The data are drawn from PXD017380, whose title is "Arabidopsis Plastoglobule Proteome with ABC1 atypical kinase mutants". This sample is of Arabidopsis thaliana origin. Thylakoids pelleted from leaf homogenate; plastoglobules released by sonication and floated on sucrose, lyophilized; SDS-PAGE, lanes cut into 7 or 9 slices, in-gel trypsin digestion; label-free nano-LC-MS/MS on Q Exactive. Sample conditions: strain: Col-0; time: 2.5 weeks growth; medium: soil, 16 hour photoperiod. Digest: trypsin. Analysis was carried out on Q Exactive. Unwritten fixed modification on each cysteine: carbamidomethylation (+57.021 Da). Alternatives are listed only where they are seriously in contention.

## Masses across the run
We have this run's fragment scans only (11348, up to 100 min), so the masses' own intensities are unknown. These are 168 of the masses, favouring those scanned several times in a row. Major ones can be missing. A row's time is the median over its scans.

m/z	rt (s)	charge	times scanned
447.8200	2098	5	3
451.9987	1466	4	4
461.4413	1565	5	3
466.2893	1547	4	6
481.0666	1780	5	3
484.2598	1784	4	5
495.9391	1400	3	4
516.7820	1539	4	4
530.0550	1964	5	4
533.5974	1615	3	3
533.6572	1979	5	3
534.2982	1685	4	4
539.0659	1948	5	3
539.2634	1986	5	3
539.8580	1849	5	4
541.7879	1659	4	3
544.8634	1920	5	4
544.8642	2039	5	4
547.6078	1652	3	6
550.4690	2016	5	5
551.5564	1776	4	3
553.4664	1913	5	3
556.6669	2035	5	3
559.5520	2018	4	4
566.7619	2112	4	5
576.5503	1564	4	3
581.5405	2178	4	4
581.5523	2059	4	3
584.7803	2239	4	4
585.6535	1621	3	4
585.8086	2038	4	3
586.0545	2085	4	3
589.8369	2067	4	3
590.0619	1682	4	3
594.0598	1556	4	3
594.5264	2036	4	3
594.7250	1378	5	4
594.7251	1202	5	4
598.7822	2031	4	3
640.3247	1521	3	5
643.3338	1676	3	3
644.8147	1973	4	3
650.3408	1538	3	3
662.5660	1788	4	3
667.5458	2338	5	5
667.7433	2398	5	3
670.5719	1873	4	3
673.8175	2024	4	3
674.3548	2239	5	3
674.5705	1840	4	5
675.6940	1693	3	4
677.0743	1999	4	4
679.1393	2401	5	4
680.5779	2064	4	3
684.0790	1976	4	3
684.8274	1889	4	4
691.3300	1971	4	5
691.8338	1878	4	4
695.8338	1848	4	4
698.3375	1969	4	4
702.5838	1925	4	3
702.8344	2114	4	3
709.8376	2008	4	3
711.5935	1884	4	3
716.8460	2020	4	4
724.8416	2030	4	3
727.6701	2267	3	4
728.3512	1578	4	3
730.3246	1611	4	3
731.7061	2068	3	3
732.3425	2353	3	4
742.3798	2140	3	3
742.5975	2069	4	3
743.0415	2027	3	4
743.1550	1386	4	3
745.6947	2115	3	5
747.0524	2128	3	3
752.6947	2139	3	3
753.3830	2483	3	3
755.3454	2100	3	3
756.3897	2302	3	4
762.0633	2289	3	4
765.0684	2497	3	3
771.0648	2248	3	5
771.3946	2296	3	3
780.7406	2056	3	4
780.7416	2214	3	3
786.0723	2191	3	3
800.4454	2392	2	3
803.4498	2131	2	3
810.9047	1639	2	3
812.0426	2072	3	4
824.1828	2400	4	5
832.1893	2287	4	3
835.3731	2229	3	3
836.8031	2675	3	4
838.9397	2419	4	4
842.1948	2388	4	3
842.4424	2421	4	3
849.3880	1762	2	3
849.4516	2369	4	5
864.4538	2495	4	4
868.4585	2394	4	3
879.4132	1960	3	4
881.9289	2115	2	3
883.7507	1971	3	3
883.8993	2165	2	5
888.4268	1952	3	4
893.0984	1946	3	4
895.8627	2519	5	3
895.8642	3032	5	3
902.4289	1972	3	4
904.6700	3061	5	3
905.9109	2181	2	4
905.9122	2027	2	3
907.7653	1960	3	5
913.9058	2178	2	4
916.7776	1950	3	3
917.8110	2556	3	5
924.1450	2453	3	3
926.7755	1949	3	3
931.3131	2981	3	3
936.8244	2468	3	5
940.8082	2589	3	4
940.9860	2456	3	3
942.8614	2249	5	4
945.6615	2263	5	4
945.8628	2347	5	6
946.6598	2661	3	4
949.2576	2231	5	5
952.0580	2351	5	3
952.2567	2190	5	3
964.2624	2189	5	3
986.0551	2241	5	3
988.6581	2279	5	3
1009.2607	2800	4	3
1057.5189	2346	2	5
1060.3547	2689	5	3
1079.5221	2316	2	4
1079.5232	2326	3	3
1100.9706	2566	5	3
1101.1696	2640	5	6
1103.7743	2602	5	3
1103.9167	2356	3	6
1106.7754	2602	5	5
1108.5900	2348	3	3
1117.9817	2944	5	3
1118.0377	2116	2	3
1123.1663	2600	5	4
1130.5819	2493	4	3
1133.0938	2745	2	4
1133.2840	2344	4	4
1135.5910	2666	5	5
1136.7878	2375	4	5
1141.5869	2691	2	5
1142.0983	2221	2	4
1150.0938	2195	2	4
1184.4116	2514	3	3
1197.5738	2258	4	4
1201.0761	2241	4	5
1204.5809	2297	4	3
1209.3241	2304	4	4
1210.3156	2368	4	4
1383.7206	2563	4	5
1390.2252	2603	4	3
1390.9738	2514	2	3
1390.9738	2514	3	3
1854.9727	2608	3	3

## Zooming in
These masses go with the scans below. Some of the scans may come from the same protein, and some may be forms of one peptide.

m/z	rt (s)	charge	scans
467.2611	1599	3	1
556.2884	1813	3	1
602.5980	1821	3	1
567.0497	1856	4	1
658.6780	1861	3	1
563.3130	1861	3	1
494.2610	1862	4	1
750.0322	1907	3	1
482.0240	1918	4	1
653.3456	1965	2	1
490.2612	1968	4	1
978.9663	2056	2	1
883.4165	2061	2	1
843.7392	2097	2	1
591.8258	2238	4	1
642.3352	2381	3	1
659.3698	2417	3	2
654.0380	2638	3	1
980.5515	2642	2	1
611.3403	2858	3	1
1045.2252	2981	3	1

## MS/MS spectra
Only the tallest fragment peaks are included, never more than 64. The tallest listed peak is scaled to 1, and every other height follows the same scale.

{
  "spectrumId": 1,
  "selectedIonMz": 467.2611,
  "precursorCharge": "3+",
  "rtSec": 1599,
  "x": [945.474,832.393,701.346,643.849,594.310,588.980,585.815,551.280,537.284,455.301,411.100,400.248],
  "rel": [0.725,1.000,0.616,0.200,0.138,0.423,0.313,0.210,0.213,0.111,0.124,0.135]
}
Identified fragments:
m/z 400.248: y4
m/z 701.346: y7 +N(deam)GE
m/z 832.393: y8 +M
m/z 945.474: y9 +L
m/z 537.284: y10^2 +K
m/z 594.310: y11^2 +N
m/z 643.849: y12^2 +V
m/z 455.301: b4
Plausible peptides:
  IVNKLMN(deam)GEVGPK (0.95)
From: Aconitate hydratase 3, mitochondrial (ACO3, Q9SIB9)

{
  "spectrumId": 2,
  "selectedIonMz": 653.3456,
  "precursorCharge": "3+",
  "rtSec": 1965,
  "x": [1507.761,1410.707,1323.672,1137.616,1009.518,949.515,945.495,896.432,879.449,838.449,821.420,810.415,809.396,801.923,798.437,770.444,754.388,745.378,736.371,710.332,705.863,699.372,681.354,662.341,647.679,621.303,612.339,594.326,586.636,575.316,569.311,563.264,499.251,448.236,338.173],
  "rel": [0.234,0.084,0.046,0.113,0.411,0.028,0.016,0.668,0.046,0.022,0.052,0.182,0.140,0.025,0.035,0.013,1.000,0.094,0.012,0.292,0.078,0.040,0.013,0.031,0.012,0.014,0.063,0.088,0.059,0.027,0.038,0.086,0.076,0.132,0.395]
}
Identified fragments:
m/z 448.236: y4
m/z 563.264: y5 +D
m/z 710.332: y6 +F
m/z 809.396: y7 +V
m/z 896.432: y8 +S
m/z 1009.518: y9 +L
m/z 1137.616: y10 +K
m/z 569.311: y10^2
m/z 1323.672: y12 +GE
m/z 662.341: y12^2
m/z 1410.707: y13 +S
m/z 705.863: y13^2
m/z 1507.761: y14 +P
m/z 754.388: y14^2
m/z 879.449: y16^2 +HI
m/z 586.636: y16^3
m/z 821.420: b8
m/z 949.515: b9 +K
m/z 575.316: b11^2 +LS
m/z 745.378: y14-H2O^2
m/z 801.923: y15-H2O^2
m/z 647.679: p-NH3^3
m/z 499.251: PSGEK internal
m/z 612.339: PSGEKL internal
Plausible peptides:
  TVHIPSGEKLSVFDAAMR (0.99)
From: Aconitate hydratase 3, mitochondrial (ACO3, Q9SIB9)

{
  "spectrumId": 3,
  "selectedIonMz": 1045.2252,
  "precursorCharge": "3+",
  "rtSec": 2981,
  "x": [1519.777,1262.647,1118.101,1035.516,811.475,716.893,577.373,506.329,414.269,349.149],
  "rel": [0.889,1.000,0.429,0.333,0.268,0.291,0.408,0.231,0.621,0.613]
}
Identified fragments:
m/z 414.269: y4
m/z 1035.516: y9
m/z 1262.647: y11 +NI
m/z 1519.777: y14 +GTV
m/z 349.149: b3 +ANY
m/z 577.373: PPLVVA internal
Plausible peptides:
  ANYLASPPLVVAYALAGTVNIDFETEPIGK (0.60)
From: Aconitate hydratase 3, mitochondrial (ACO3, Q9SIB9), if the peptide is right

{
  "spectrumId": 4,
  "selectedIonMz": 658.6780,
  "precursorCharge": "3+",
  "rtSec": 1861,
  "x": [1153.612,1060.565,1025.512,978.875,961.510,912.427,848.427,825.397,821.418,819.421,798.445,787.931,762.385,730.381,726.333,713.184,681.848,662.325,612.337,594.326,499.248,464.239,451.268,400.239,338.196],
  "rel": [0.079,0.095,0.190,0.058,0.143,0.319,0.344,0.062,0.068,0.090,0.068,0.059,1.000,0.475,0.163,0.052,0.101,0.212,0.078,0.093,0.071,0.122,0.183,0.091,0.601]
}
Compared with scan 2, the neutral mass is about 16.00 Da heavier. The peaks in common include scan 2's b8. Moved by the same mass: that scan's y6 to 726.333, y7 to 825.397, y8 to 912.427, y9 to 1025.512, y10 to 1153.612.
Identified fragments:
m/z 726.333: y6
m/z 825.397: y7 +V
m/z 912.427: y8 +S
m/z 1025.512: y9 +L
m/z 1153.612: y10 +K
m/z 762.385: y14^2
m/z 451.268: b4
m/z 821.418: b8
m/z 662.325: y6-CH4SO
m/z 848.427: y8-CH4SO
m/z 961.510: y9-CH4SO
m/z 730.381: y14-CH4SO^2
m/z 612.337: PSGEKL internal
Plausible peptides:
  TVHIPSGEKLSVFDAAM(ox)R (0.90)
From: Aconitate hydratase 3, mitochondrial (ACO3, Q9SIB9)

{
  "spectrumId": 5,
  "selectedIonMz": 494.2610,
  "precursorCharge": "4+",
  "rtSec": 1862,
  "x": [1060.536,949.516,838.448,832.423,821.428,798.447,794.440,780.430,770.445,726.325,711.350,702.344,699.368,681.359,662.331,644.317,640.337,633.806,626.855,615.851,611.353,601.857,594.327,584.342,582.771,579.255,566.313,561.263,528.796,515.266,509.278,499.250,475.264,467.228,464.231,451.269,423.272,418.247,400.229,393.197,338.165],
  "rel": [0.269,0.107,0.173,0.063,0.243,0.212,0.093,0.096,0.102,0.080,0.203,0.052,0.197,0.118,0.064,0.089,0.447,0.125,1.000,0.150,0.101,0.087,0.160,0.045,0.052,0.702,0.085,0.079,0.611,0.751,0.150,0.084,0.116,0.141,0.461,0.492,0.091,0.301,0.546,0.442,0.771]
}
The same neutral mass as scan 4, in a different charge state and at about the same time. The peaks in common include that scan's b4, b8 and y6.
Identified fragments:
m/z 393.197: y3 +AM(ox)R
m/z 464.231: y4 +A
m/z 579.255: y5 +D
m/z 726.325: y6 +F
m/z 451.269: b4
m/z 821.428: b8
m/z 949.516: b9 +K
m/z 475.264: b9^2
m/z 662.331: y6-CH4SO
m/z 566.313: b11-H2O^2
m/z 615.851: b12-H2O^2
m/z 423.272: a4
Plausible peptides:
  TVHIPSGEKLSVFDAAM(ox)R (0.90)
From: Aconitate hydratase 3, mitochondrial (ACO3, Q9SIB9)

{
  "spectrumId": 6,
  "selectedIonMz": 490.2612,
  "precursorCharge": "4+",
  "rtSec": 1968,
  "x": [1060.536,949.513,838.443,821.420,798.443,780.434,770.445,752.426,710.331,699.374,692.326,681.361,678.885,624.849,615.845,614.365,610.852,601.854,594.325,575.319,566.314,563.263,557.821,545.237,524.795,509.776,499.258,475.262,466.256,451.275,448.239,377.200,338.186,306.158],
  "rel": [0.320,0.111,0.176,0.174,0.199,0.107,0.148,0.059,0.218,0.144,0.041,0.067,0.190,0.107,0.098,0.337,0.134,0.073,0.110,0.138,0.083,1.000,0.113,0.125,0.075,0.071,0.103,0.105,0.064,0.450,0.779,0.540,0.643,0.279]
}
The same neutral mass as scan 2, in a different charge state and at about the same time. Shared peaks include scan 2's b8, b9, b11^2, y4, y5 and y6.
Identified fragments:
m/z 306.158: y2 +MR
m/z 377.200: y3 +A
m/z 448.239: y4 +A
m/z 563.263: y5 +D
m/z 710.331: y6 +F
m/z 338.186: b3 +TVH
m/z 451.275: b4 +I
m/z 821.420: b8
m/z 949.513: b9 +K
m/z 475.262: b9^2
m/z 575.319: b11^2 +LS
m/z 624.849: b12^2 +V
m/z 692.326: y6-H2O
m/z 466.256: b9-H2O^2
m/z 566.314: b11-H2O^2
m/z 615.845: b12-H2O^2
Plausible peptides:
  TVHIPSGEKLSVFDAAMR (0.99)
From: Aconitate hydratase 3, mitochondrial (ACO3, Q9SIB9)

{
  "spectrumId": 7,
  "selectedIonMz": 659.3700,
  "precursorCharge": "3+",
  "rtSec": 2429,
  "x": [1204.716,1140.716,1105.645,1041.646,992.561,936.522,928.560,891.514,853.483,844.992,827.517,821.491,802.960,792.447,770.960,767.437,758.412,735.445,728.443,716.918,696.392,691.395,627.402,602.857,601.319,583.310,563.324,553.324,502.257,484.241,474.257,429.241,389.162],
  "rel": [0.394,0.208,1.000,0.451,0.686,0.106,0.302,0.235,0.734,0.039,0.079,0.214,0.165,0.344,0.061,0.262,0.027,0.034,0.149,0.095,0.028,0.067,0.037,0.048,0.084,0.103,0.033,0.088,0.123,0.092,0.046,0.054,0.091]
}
Identified fragments:
m/z 691.395: y5
m/z 792.447: y6 +T
m/z 891.514: y7 +V
m/z 992.561: y8 +T
m/z 1105.645: y9 +L
m/z 553.324: y9^2
m/z 1204.716: y10 +V
m/z 602.857: y10^2
m/z 716.918: y12^2 +DL
m/z 767.437: y13^2 +T
m/z 802.960: y14^2 +A
m/z 853.483: y15^2 +T
m/z 728.443: y6-CH4SO
m/z 827.517: y7-CH4SO
m/z 928.560: y8-CH4SO
m/z 1041.646: y9-CH4SO
m/z 1140.716: y10-CH4SO
m/z 735.445: y13-CH4SO^2
m/z 770.960: y14-CH4SO^2
Plausible peptides:
  NGVTATDLVLTVTQM(ox)LRK (0.99)
From: Aconitate hydratase 3, mitochondrial (ACO3, Q9SIB9)

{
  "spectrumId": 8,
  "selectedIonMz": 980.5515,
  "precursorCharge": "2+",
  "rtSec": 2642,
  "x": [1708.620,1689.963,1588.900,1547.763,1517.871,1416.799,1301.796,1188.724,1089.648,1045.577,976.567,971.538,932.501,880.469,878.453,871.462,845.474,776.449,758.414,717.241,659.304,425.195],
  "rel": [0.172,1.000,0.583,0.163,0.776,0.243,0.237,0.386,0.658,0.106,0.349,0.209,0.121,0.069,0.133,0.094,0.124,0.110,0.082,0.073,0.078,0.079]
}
Relative to scan 7, the neutral mass is about 16.00 Da lighter. Shifted by that mass, divided by the ion's charge: scan 7's y6 to 776.449, y8 to 976.567, y9 to 1089.648, y10 to 1188.724, y15^2 to 845.474.
Identified fragments:
m/z 776.449: y6
m/z 976.567: y8 +TV
m/z 1089.648: y9 +L
m/z 1188.724: y10 +V
m/z 1301.796: y11 +L
m/z 1416.799: y12 +D
m/z 1517.871: y13 +T
m/z 1588.900: y14 +A
m/z 1689.963: y15 +T
m/z 845.474: y15^2
m/z 659.304: b7
m/z 871.462: b9 +LV
m/z 971.538: p-H2O^2
Plausible peptides:
  NGVTATDLVLTVTQMLRK (0.99)
From: Aconitate hydratase 3, mitochondrial (ACO3, Q9SIB9)

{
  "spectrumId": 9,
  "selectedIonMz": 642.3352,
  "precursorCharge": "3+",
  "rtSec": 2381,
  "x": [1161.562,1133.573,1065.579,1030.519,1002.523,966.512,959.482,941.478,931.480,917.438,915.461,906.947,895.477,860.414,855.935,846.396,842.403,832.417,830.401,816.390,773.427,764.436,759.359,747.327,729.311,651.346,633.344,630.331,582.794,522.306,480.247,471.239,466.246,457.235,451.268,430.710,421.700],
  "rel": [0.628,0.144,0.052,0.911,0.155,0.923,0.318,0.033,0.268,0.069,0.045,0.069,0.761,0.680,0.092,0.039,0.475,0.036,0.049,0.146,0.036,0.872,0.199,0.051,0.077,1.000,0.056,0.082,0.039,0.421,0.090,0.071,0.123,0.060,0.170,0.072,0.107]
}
Identified fragments:
m/z 451.268: y3 +YLR
m/z 522.306: y4 +A
m/z 651.346: y5 +E
m/z 764.436: y6 +I
m/z 895.477: y7 +M
m/z 966.512: y8 +A
m/z 1065.579: y9 +V
m/z 855.935: y15^2
m/z 759.359: b7
m/z 860.414: b8 +T
m/z 430.710: b8^2
m/z 959.482: b9 +V
m/z 480.247: b9^2
m/z 1030.519: b10 +A
m/z 1161.562: b11 +M
m/z 633.344: y5-H2O
m/z 842.403: b8-H2O
m/z 421.700: b8-H2O^2
m/z 941.478: b9-H2O
m/z 471.239: b9-H2O^2
m/z 832.417: a8
m/z 1002.523: a10
m/z 1133.573: a11
Plausible peptides:
  LTGRSDETVAMIEAYLR (0.99)
From: Aconitate hydratase 3, mitochondrial (ACO3, Q9SIB9)

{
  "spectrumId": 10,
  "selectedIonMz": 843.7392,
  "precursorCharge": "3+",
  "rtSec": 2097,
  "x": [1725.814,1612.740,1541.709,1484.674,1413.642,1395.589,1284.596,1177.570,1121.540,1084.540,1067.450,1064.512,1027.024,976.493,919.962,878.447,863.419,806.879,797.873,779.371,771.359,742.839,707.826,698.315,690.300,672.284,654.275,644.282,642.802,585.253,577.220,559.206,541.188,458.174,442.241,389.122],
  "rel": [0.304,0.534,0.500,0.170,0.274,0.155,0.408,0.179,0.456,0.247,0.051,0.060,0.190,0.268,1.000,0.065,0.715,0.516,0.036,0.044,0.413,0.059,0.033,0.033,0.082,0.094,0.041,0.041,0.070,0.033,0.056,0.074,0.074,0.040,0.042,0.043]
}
Identified fragments:
m/z 1064.512: y10
m/z 1121.540: y11 +G
m/z 1284.596: y12 +Y
m/z 642.802: y12^2
m/z 1413.642: y13 +E
m/z 1484.674: y14 +A
m/z 742.839: y14^2
m/z 1541.709: y15 +G
m/z 771.359: y15^2
m/z 1612.740: y16 +A
m/z 806.879: y16^2
m/z 1725.814: y17 +L
m/z 863.419: y17^2
m/z 919.962: y18^2 +I
m/z 976.493: y19^2 +I
m/z 1027.024: y20^2 +T
m/z 1084.540: y21^2 +D
m/z 1177.570: y23^2 +GE
m/z 577.220: b6
m/z 690.300: b7 +I
m/z 698.315: y13-H2O^2
m/z 797.873: y16-H2O^2
m/z 559.206: b6-H2O
m/z 672.284: b7-H2O
Plausible peptides:
  SSGEDTIILAGAEYGSGSSRDWAAK selected as M+1 (0.99)
From: Aconitate hydratase 3, mitochondrial (ACO3, Q9SIB9)

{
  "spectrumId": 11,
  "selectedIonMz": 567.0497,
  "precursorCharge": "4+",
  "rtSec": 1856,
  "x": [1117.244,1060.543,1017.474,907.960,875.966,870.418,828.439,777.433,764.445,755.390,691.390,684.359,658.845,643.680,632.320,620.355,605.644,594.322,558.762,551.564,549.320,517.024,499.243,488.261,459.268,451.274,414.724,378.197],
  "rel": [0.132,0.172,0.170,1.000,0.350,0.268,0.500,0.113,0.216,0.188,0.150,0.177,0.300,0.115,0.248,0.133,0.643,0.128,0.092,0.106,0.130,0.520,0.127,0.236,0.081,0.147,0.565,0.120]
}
Against scan 5, this peptide measures about 291.15 Da heavier. Shared peaks include scan 5's b4. Shifted by that mass: scan 5's y3 to 684.359 (y5 here), y4 to 755.390 (y6 here), y5 to 870.418 (y7 here), y6 to 1017.474 (y8 here).
Identified fragments:
m/z 684.359: y5
m/z 755.390: y6 +A
m/z 378.197: y6^2
m/z 870.418: y7 +D
m/z 1017.474: y8 +F
m/z 658.845: y11^2 +LSV
m/z 907.960: y16^2
m/z 605.644: y16^3
m/z 517.024: y18^4 +HI
m/z 451.274: b4
m/z 549.320: y4-CH4SO
m/z 620.355: y5-CH4SO
m/z 691.390: y6-CH4SO
m/z 875.966: y16-CH4SO^2
Plausible peptides:
  TVHIPSGEKLSVFDAAM(ox)RYK (0.90)
From: Aconitate hydratase 3, mitochondrial (ACO3, Q9SIB9)

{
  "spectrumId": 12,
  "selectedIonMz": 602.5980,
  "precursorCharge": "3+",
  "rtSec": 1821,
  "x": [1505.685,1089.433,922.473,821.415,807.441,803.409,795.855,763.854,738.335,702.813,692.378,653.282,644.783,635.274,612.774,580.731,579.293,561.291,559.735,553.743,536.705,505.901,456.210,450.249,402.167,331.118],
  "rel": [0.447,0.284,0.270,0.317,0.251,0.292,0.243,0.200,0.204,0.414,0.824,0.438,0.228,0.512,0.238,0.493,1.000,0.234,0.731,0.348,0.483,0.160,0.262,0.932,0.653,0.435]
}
Identified fragments:
m/z 450.249: y3 +FQR
m/z 579.293: y4 +E
m/z 692.378: y5 +L
m/z 653.282: y10^2
m/z 702.813: y11^2 +V
m/z 738.335: y12^2 +A
m/z 402.167: b4
m/z 1089.433: y8-NH3
Plausible peptides:
  SENAVQANM(ox)ELEFQR with an aluminium ion in place of three protons (+23.958 Da) (unlocalised) (0.40)
From: Aconitate hydratase 3, mitochondrial (ACO3, Q9SIB9) (or a close relative), if the peptide is right

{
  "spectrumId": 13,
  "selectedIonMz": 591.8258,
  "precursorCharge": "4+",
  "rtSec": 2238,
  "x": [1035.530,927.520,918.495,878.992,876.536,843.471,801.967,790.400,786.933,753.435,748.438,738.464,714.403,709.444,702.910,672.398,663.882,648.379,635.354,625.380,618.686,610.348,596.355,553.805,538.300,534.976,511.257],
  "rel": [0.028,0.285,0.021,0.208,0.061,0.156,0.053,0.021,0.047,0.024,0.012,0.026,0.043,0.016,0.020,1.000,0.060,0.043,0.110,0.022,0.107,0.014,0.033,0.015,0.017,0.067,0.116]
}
Identified fragments:
m/z 538.300: y4
m/z 635.354: y5 +P
m/z 748.438: y6 +L
m/z 876.536: y7 +K
m/z 672.398: y11^2
m/z 786.933: y13^2 +ND
m/z 843.471: y14^2 +L
m/z 878.992: y15^2 +A
m/z 927.520: y16^2 +P
m/z 618.686: y16^3
m/z 511.257: b4
m/z 663.882: y11-NH3^2
m/z 596.355: PRVDK internal
Plausible peptides:
  FYSLPALNDPRVDKLPYSIR (0.90)
From: Aconitate hydratase 3, mitochondrial (ACO3, Q9SIB9)

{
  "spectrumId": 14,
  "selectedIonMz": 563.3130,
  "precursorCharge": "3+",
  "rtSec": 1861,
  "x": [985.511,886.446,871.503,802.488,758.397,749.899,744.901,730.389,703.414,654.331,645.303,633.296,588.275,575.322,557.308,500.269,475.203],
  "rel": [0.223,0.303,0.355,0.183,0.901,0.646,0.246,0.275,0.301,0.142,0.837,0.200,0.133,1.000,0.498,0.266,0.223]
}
Identified fragments:
m/z 575.322: y4
m/z 703.414: y5 +K
m/z 802.488: y6 +V
m/z 744.901: y12^2
m/z 475.203: b4
m/z 588.275: b5 +L
m/z 645.303: b6 +G
m/z 758.397: b7 +L
m/z 886.446: b8 +Q
m/z 985.511: b9 +V
m/z 557.308: b10^2 +K
m/z 730.389: a7
Plausible peptides:
  KACDLGLQVKPW(diox)IK (0.85)
From: Aconitate hydratase 3, mitochondrial (ACO3, Q9SIB9)

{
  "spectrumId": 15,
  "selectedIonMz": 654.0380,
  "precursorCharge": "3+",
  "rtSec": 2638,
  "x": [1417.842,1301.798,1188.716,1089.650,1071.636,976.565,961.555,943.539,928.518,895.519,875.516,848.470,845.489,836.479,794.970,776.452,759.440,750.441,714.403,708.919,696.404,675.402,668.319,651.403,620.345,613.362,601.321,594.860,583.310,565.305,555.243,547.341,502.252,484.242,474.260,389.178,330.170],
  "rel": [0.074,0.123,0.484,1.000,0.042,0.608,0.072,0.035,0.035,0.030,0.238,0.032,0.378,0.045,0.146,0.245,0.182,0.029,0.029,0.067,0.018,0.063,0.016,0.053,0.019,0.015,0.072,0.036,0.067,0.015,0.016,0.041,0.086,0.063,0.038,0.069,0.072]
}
The same neutral mass as scan 8, in a different charge state and at about the same time. The peaks in common include scan 8's y6, y8, y9, y10, y11 and y15^2.
Identified fragments:
m/z 547.341: y4
m/z 675.402: y5 +Q
m/z 776.452: y6 +T
m/z 875.516: y7 +V
m/z 976.565: y8 +T
m/z 1089.650: y9 +L
m/z 1188.716: y10 +V
m/z 594.860: y10^2
m/z 1301.798: y11 +L
m/z 651.403: y11^2
m/z 708.919: y12^2 +D
m/z 759.440: y13^2 +T
m/z 794.970: y14^2 +A
m/z 845.489: y15^2 +T
m/z 1071.636: y9-H2O
m/z 750.441: y13-H2O^2
m/z 836.479: y15-H2O^2
m/z 330.170: TDL internal
Plausible peptides:
  NGVTATDLVLTVTQMLRK (0.99)
From: Aconitate hydratase 3, mitochondrial (ACO3, Q9SIB9)

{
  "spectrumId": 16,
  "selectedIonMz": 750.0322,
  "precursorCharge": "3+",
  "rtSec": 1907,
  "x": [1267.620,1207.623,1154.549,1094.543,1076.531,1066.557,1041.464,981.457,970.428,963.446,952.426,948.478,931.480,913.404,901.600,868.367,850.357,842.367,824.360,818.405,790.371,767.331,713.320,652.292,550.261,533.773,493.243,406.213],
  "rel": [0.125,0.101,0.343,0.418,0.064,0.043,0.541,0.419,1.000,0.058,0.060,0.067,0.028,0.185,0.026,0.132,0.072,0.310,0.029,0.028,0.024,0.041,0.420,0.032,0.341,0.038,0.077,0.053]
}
Identified fragments:
m/z 493.243: y5
m/z 550.261: y6 +G
m/z 713.320: y7 +Y
m/z 842.367: y8 +E
m/z 913.404: y9 +A
m/z 970.428: y10 +G
m/z 1041.464: y11 +A
m/z 1154.549: y12 +L
m/z 1267.620: y13 +I
m/z 652.292: b6
m/z 767.331: b7 +D
m/z 868.367: b8 +T
m/z 981.457: b9 +I
m/z 1094.543: b10 +I
m/z 1207.623: b11 +L
m/z 824.360: y8-H2O
m/z 952.426: y10-H2O
m/z 850.357: b8-H2O
m/z 963.446: b9-H2O
m/z 1076.531: b10-H2O
Plausible peptides:
  YKSSGEDTIILAGAEYGSGSSR (0.99)
From: Aconitate hydratase 3, mitochondrial (ACO3, Q9SIB9)

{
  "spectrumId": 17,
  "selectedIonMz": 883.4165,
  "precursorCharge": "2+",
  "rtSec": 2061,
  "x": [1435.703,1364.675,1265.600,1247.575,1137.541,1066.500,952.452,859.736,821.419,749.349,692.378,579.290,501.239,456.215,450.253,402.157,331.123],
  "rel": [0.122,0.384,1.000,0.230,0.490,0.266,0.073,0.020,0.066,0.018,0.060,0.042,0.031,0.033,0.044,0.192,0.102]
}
Identified fragments:
m/z 450.253: y3 +FQR
m/z 579.290: y4 +E
m/z 692.378: y5 +L
m/z 821.419: y6 +E
m/z 952.452: y7 +M
m/z 1066.500: y8 +N
m/z 1137.541: y9 +A
m/z 1265.600: y10 +Q
m/z 1364.675: y11 +V
m/z 1435.703: y12 +A
m/z 331.123: b3 +SEN
m/z 402.157: b4 +A
m/z 501.239: b5 +V
m/z 1247.575: y10-H2O
Plausible peptides:
  SENAVQANMELEFQR (0.99)
From: Aconitate hydratase 3, mitochondrial (ACO3, Q9SIB9) (or a close relative)

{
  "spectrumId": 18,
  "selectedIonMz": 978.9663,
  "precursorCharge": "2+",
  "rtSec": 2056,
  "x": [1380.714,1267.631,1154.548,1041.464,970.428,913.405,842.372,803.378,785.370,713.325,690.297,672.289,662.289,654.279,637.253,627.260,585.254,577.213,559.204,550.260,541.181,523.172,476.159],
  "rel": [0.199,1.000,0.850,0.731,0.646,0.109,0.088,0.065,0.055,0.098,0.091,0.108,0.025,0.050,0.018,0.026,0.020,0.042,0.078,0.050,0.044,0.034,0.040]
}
Compared with scan 16, the neutral mass is about 291.16 Da lighter. The peaks in common include scan 16's y6, y7, y8, y9, y10, y11, y12 and y13. Shifted by that mass: scan 16's b8 to 577.213 (b6 here), b9 to 690.297 (b7 here), b10 to 803.378 (b8 here).
Identified fragments:
m/z 550.260: y6
m/z 713.325: y7 +Y
m/z 842.372: y8 +E
m/z 913.405: y9 +A
m/z 970.428: y10 +G
m/z 1041.464: y11 +A
m/z 1154.548: y12 +L
m/z 1267.631: y13 +I
m/z 1380.714: y14 +I
m/z 476.159: b5
m/z 577.213: b6 +T
m/z 690.297: b7 +I
m/z 803.378: b8 +I
m/z 559.204: b6-H2O
m/z 672.289: b7-H2O
m/z 785.370: b8-H2O
Plausible peptides:
  SSGEDTIILAGAEYGSGSSR (0.99)
From: Aconitate hydratase 3, mitochondrial (ACO3, Q9SIB9)

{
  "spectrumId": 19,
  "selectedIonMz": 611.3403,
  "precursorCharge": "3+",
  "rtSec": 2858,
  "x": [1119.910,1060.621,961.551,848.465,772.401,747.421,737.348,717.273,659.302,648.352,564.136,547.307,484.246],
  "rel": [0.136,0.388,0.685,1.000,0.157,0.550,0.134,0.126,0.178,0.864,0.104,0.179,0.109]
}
Against scan 8, this peptide measures about 128.09 Da lighter. Recurring here: scan 8's b7. Shifted by that mass: that scan's y6 to 648.352 (y5 here), y8 to 848.465 (y7 here), y9 to 961.551 (y8 here), y10 to 1060.621 (y9 here).
Identified fragments:
m/z 547.307: y4
m/z 648.352: y5 +T
m/z 747.421: y6 +V
m/z 848.465: y7 +T
m/z 961.551: y8 +L
m/z 1060.621: y9 +V
m/z 659.302: b7
Plausible peptides:
  NGVTATDLVLTVTQMLR (0.90)
From: Aconitate hydratase 3, mitochondrial (ACO3, Q9SIB9)

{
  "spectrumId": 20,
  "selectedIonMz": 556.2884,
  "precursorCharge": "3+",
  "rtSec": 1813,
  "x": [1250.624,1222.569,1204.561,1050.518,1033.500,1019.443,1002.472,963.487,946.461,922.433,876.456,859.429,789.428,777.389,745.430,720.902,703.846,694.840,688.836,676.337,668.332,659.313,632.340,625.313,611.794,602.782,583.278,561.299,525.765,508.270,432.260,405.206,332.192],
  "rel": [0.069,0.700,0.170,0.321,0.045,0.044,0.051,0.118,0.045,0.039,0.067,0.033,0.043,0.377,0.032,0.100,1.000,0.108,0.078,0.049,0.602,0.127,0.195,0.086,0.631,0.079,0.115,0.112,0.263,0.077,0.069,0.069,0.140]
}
Identified fragments:
m/z 405.206: y4
m/z 676.337: y6 +RD
m/z 789.428: y7 +L
m/z 876.456: y8 +S
m/z 963.487: y9 +S
m/z 1050.518: y10 +S
m/z 525.765: y10^2
m/z 583.278: y11^2 +D
m/z 1222.569: y12 +G
m/z 611.794: y12^2
m/z 668.332: y13^2 +L
m/z 703.846: y14^2 +A
m/z 777.389: y15^2 +F
m/z 332.192: b3 +IFA
m/z 659.313: y6-NH3
m/z 859.429: y8-NH3
m/z 946.461: y9-NH3
m/z 1033.500: y10-NH3
m/z 1204.561: y12-H2O
m/z 602.782: y12-H2O^2
m/z 694.840: y14-H2O^2
Plausible peptides:
  IFALGDSSSLRDSNGK (0.99)
From: Alternative NAD(P)H-ubiquinone oxidoreductase C1, chloroplastic/mitochondrial (NDC1, Q8GXR9)

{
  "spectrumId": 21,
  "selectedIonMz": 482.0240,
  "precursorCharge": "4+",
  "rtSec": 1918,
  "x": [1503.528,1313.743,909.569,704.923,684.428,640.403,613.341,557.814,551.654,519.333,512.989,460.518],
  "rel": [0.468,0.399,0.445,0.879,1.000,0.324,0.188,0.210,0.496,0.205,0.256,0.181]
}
Identified fragments:
m/z 684.428: y5
m/z 909.569: y7 +PK
m/z 519.333: y8^2 +K
m/z 640.403: y10^2 +LE
m/z 704.923: y11^2 +E
m/z 512.989: y12^3 +K
m/z 613.341: y14^3 +WD
Plausible peptides:
  SWDKELEKPKPWLLR (0.99)
From: ABC transporter C family member 1 (ABCC1, Q9C8G9)

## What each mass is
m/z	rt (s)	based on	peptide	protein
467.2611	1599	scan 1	IVNKLMN(deam)GEVGPK	ACO3
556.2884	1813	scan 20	IFALGDSSSLRDSNGK	NDC1
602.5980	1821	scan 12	SENAVQANM(ox)ELEFQR with an aluminium ion in place of three protons (+23.958 Da); the site is not settled (only a guess)	ACO3 (or a close relative), if the peptide is right
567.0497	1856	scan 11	TVHIPSGEKLSVFDAAM(ox)RYK	ACO3
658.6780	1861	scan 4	TVHIPSGEKLSVFDAAM(ox)R	ACO3
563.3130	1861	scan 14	KACDLGLQVKPW(diox)IK	ACO3
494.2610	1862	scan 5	TVHIPSGEKLSVFDAAM(ox)R	ACO3
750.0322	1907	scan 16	YKSSGEDTIILAGAEYGSGSSR	ACO3
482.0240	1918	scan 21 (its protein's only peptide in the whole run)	SWDKELEKPKPWLLR	ABCC1 (rests on one peptide)
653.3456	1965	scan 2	TVHIPSGEKLSVFDAAMR	ACO3
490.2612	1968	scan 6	TVHIPSGEKLSVFDAAMR	ACO3
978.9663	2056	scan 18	SSGEDTIILAGAEYGSGSSR	ACO3
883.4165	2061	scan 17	SENAVQANMELEFQR	ACO3 (or a close relative)
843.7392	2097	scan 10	SSGEDTIILAGAEYGSGSSRDWAAK selected as M+1	ACO3
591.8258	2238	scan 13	FYSLPALNDPRVDKLPYSIR	ACO3
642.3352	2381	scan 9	LTGRSDETVAMIEAYLR	ACO3
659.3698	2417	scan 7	NGVTATDLVLTVTQM(ox)LRK	ACO3
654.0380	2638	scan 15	NGVTATDLVLTVTQMLRK	ACO3
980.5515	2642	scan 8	NGVTATDLVLTVTQMLRK	ACO3
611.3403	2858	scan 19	NGVTATDLVLTVTQMLR	ACO3
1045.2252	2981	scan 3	ANYLASPPLVVAYALAGTVNIDFETEPIGK (uncertain)	ACO3, if the peptide is right

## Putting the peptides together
- Scans 1, 2, 4, 5, 6, 7, 8, 9, 10, 11, 13, 14, 15, 16, 17, 18 and 19: 12 peptides of Aconitate hydratase 3, mitochondrial (ACO3, Q9SIB9). These scans cover residues 117-136, 231-245, 349-366, 418-434, 551-564 and 825-882 of its 990 residues. 1 of the peptides could also come from a close relative. Scans 3 and 12 may belong here too.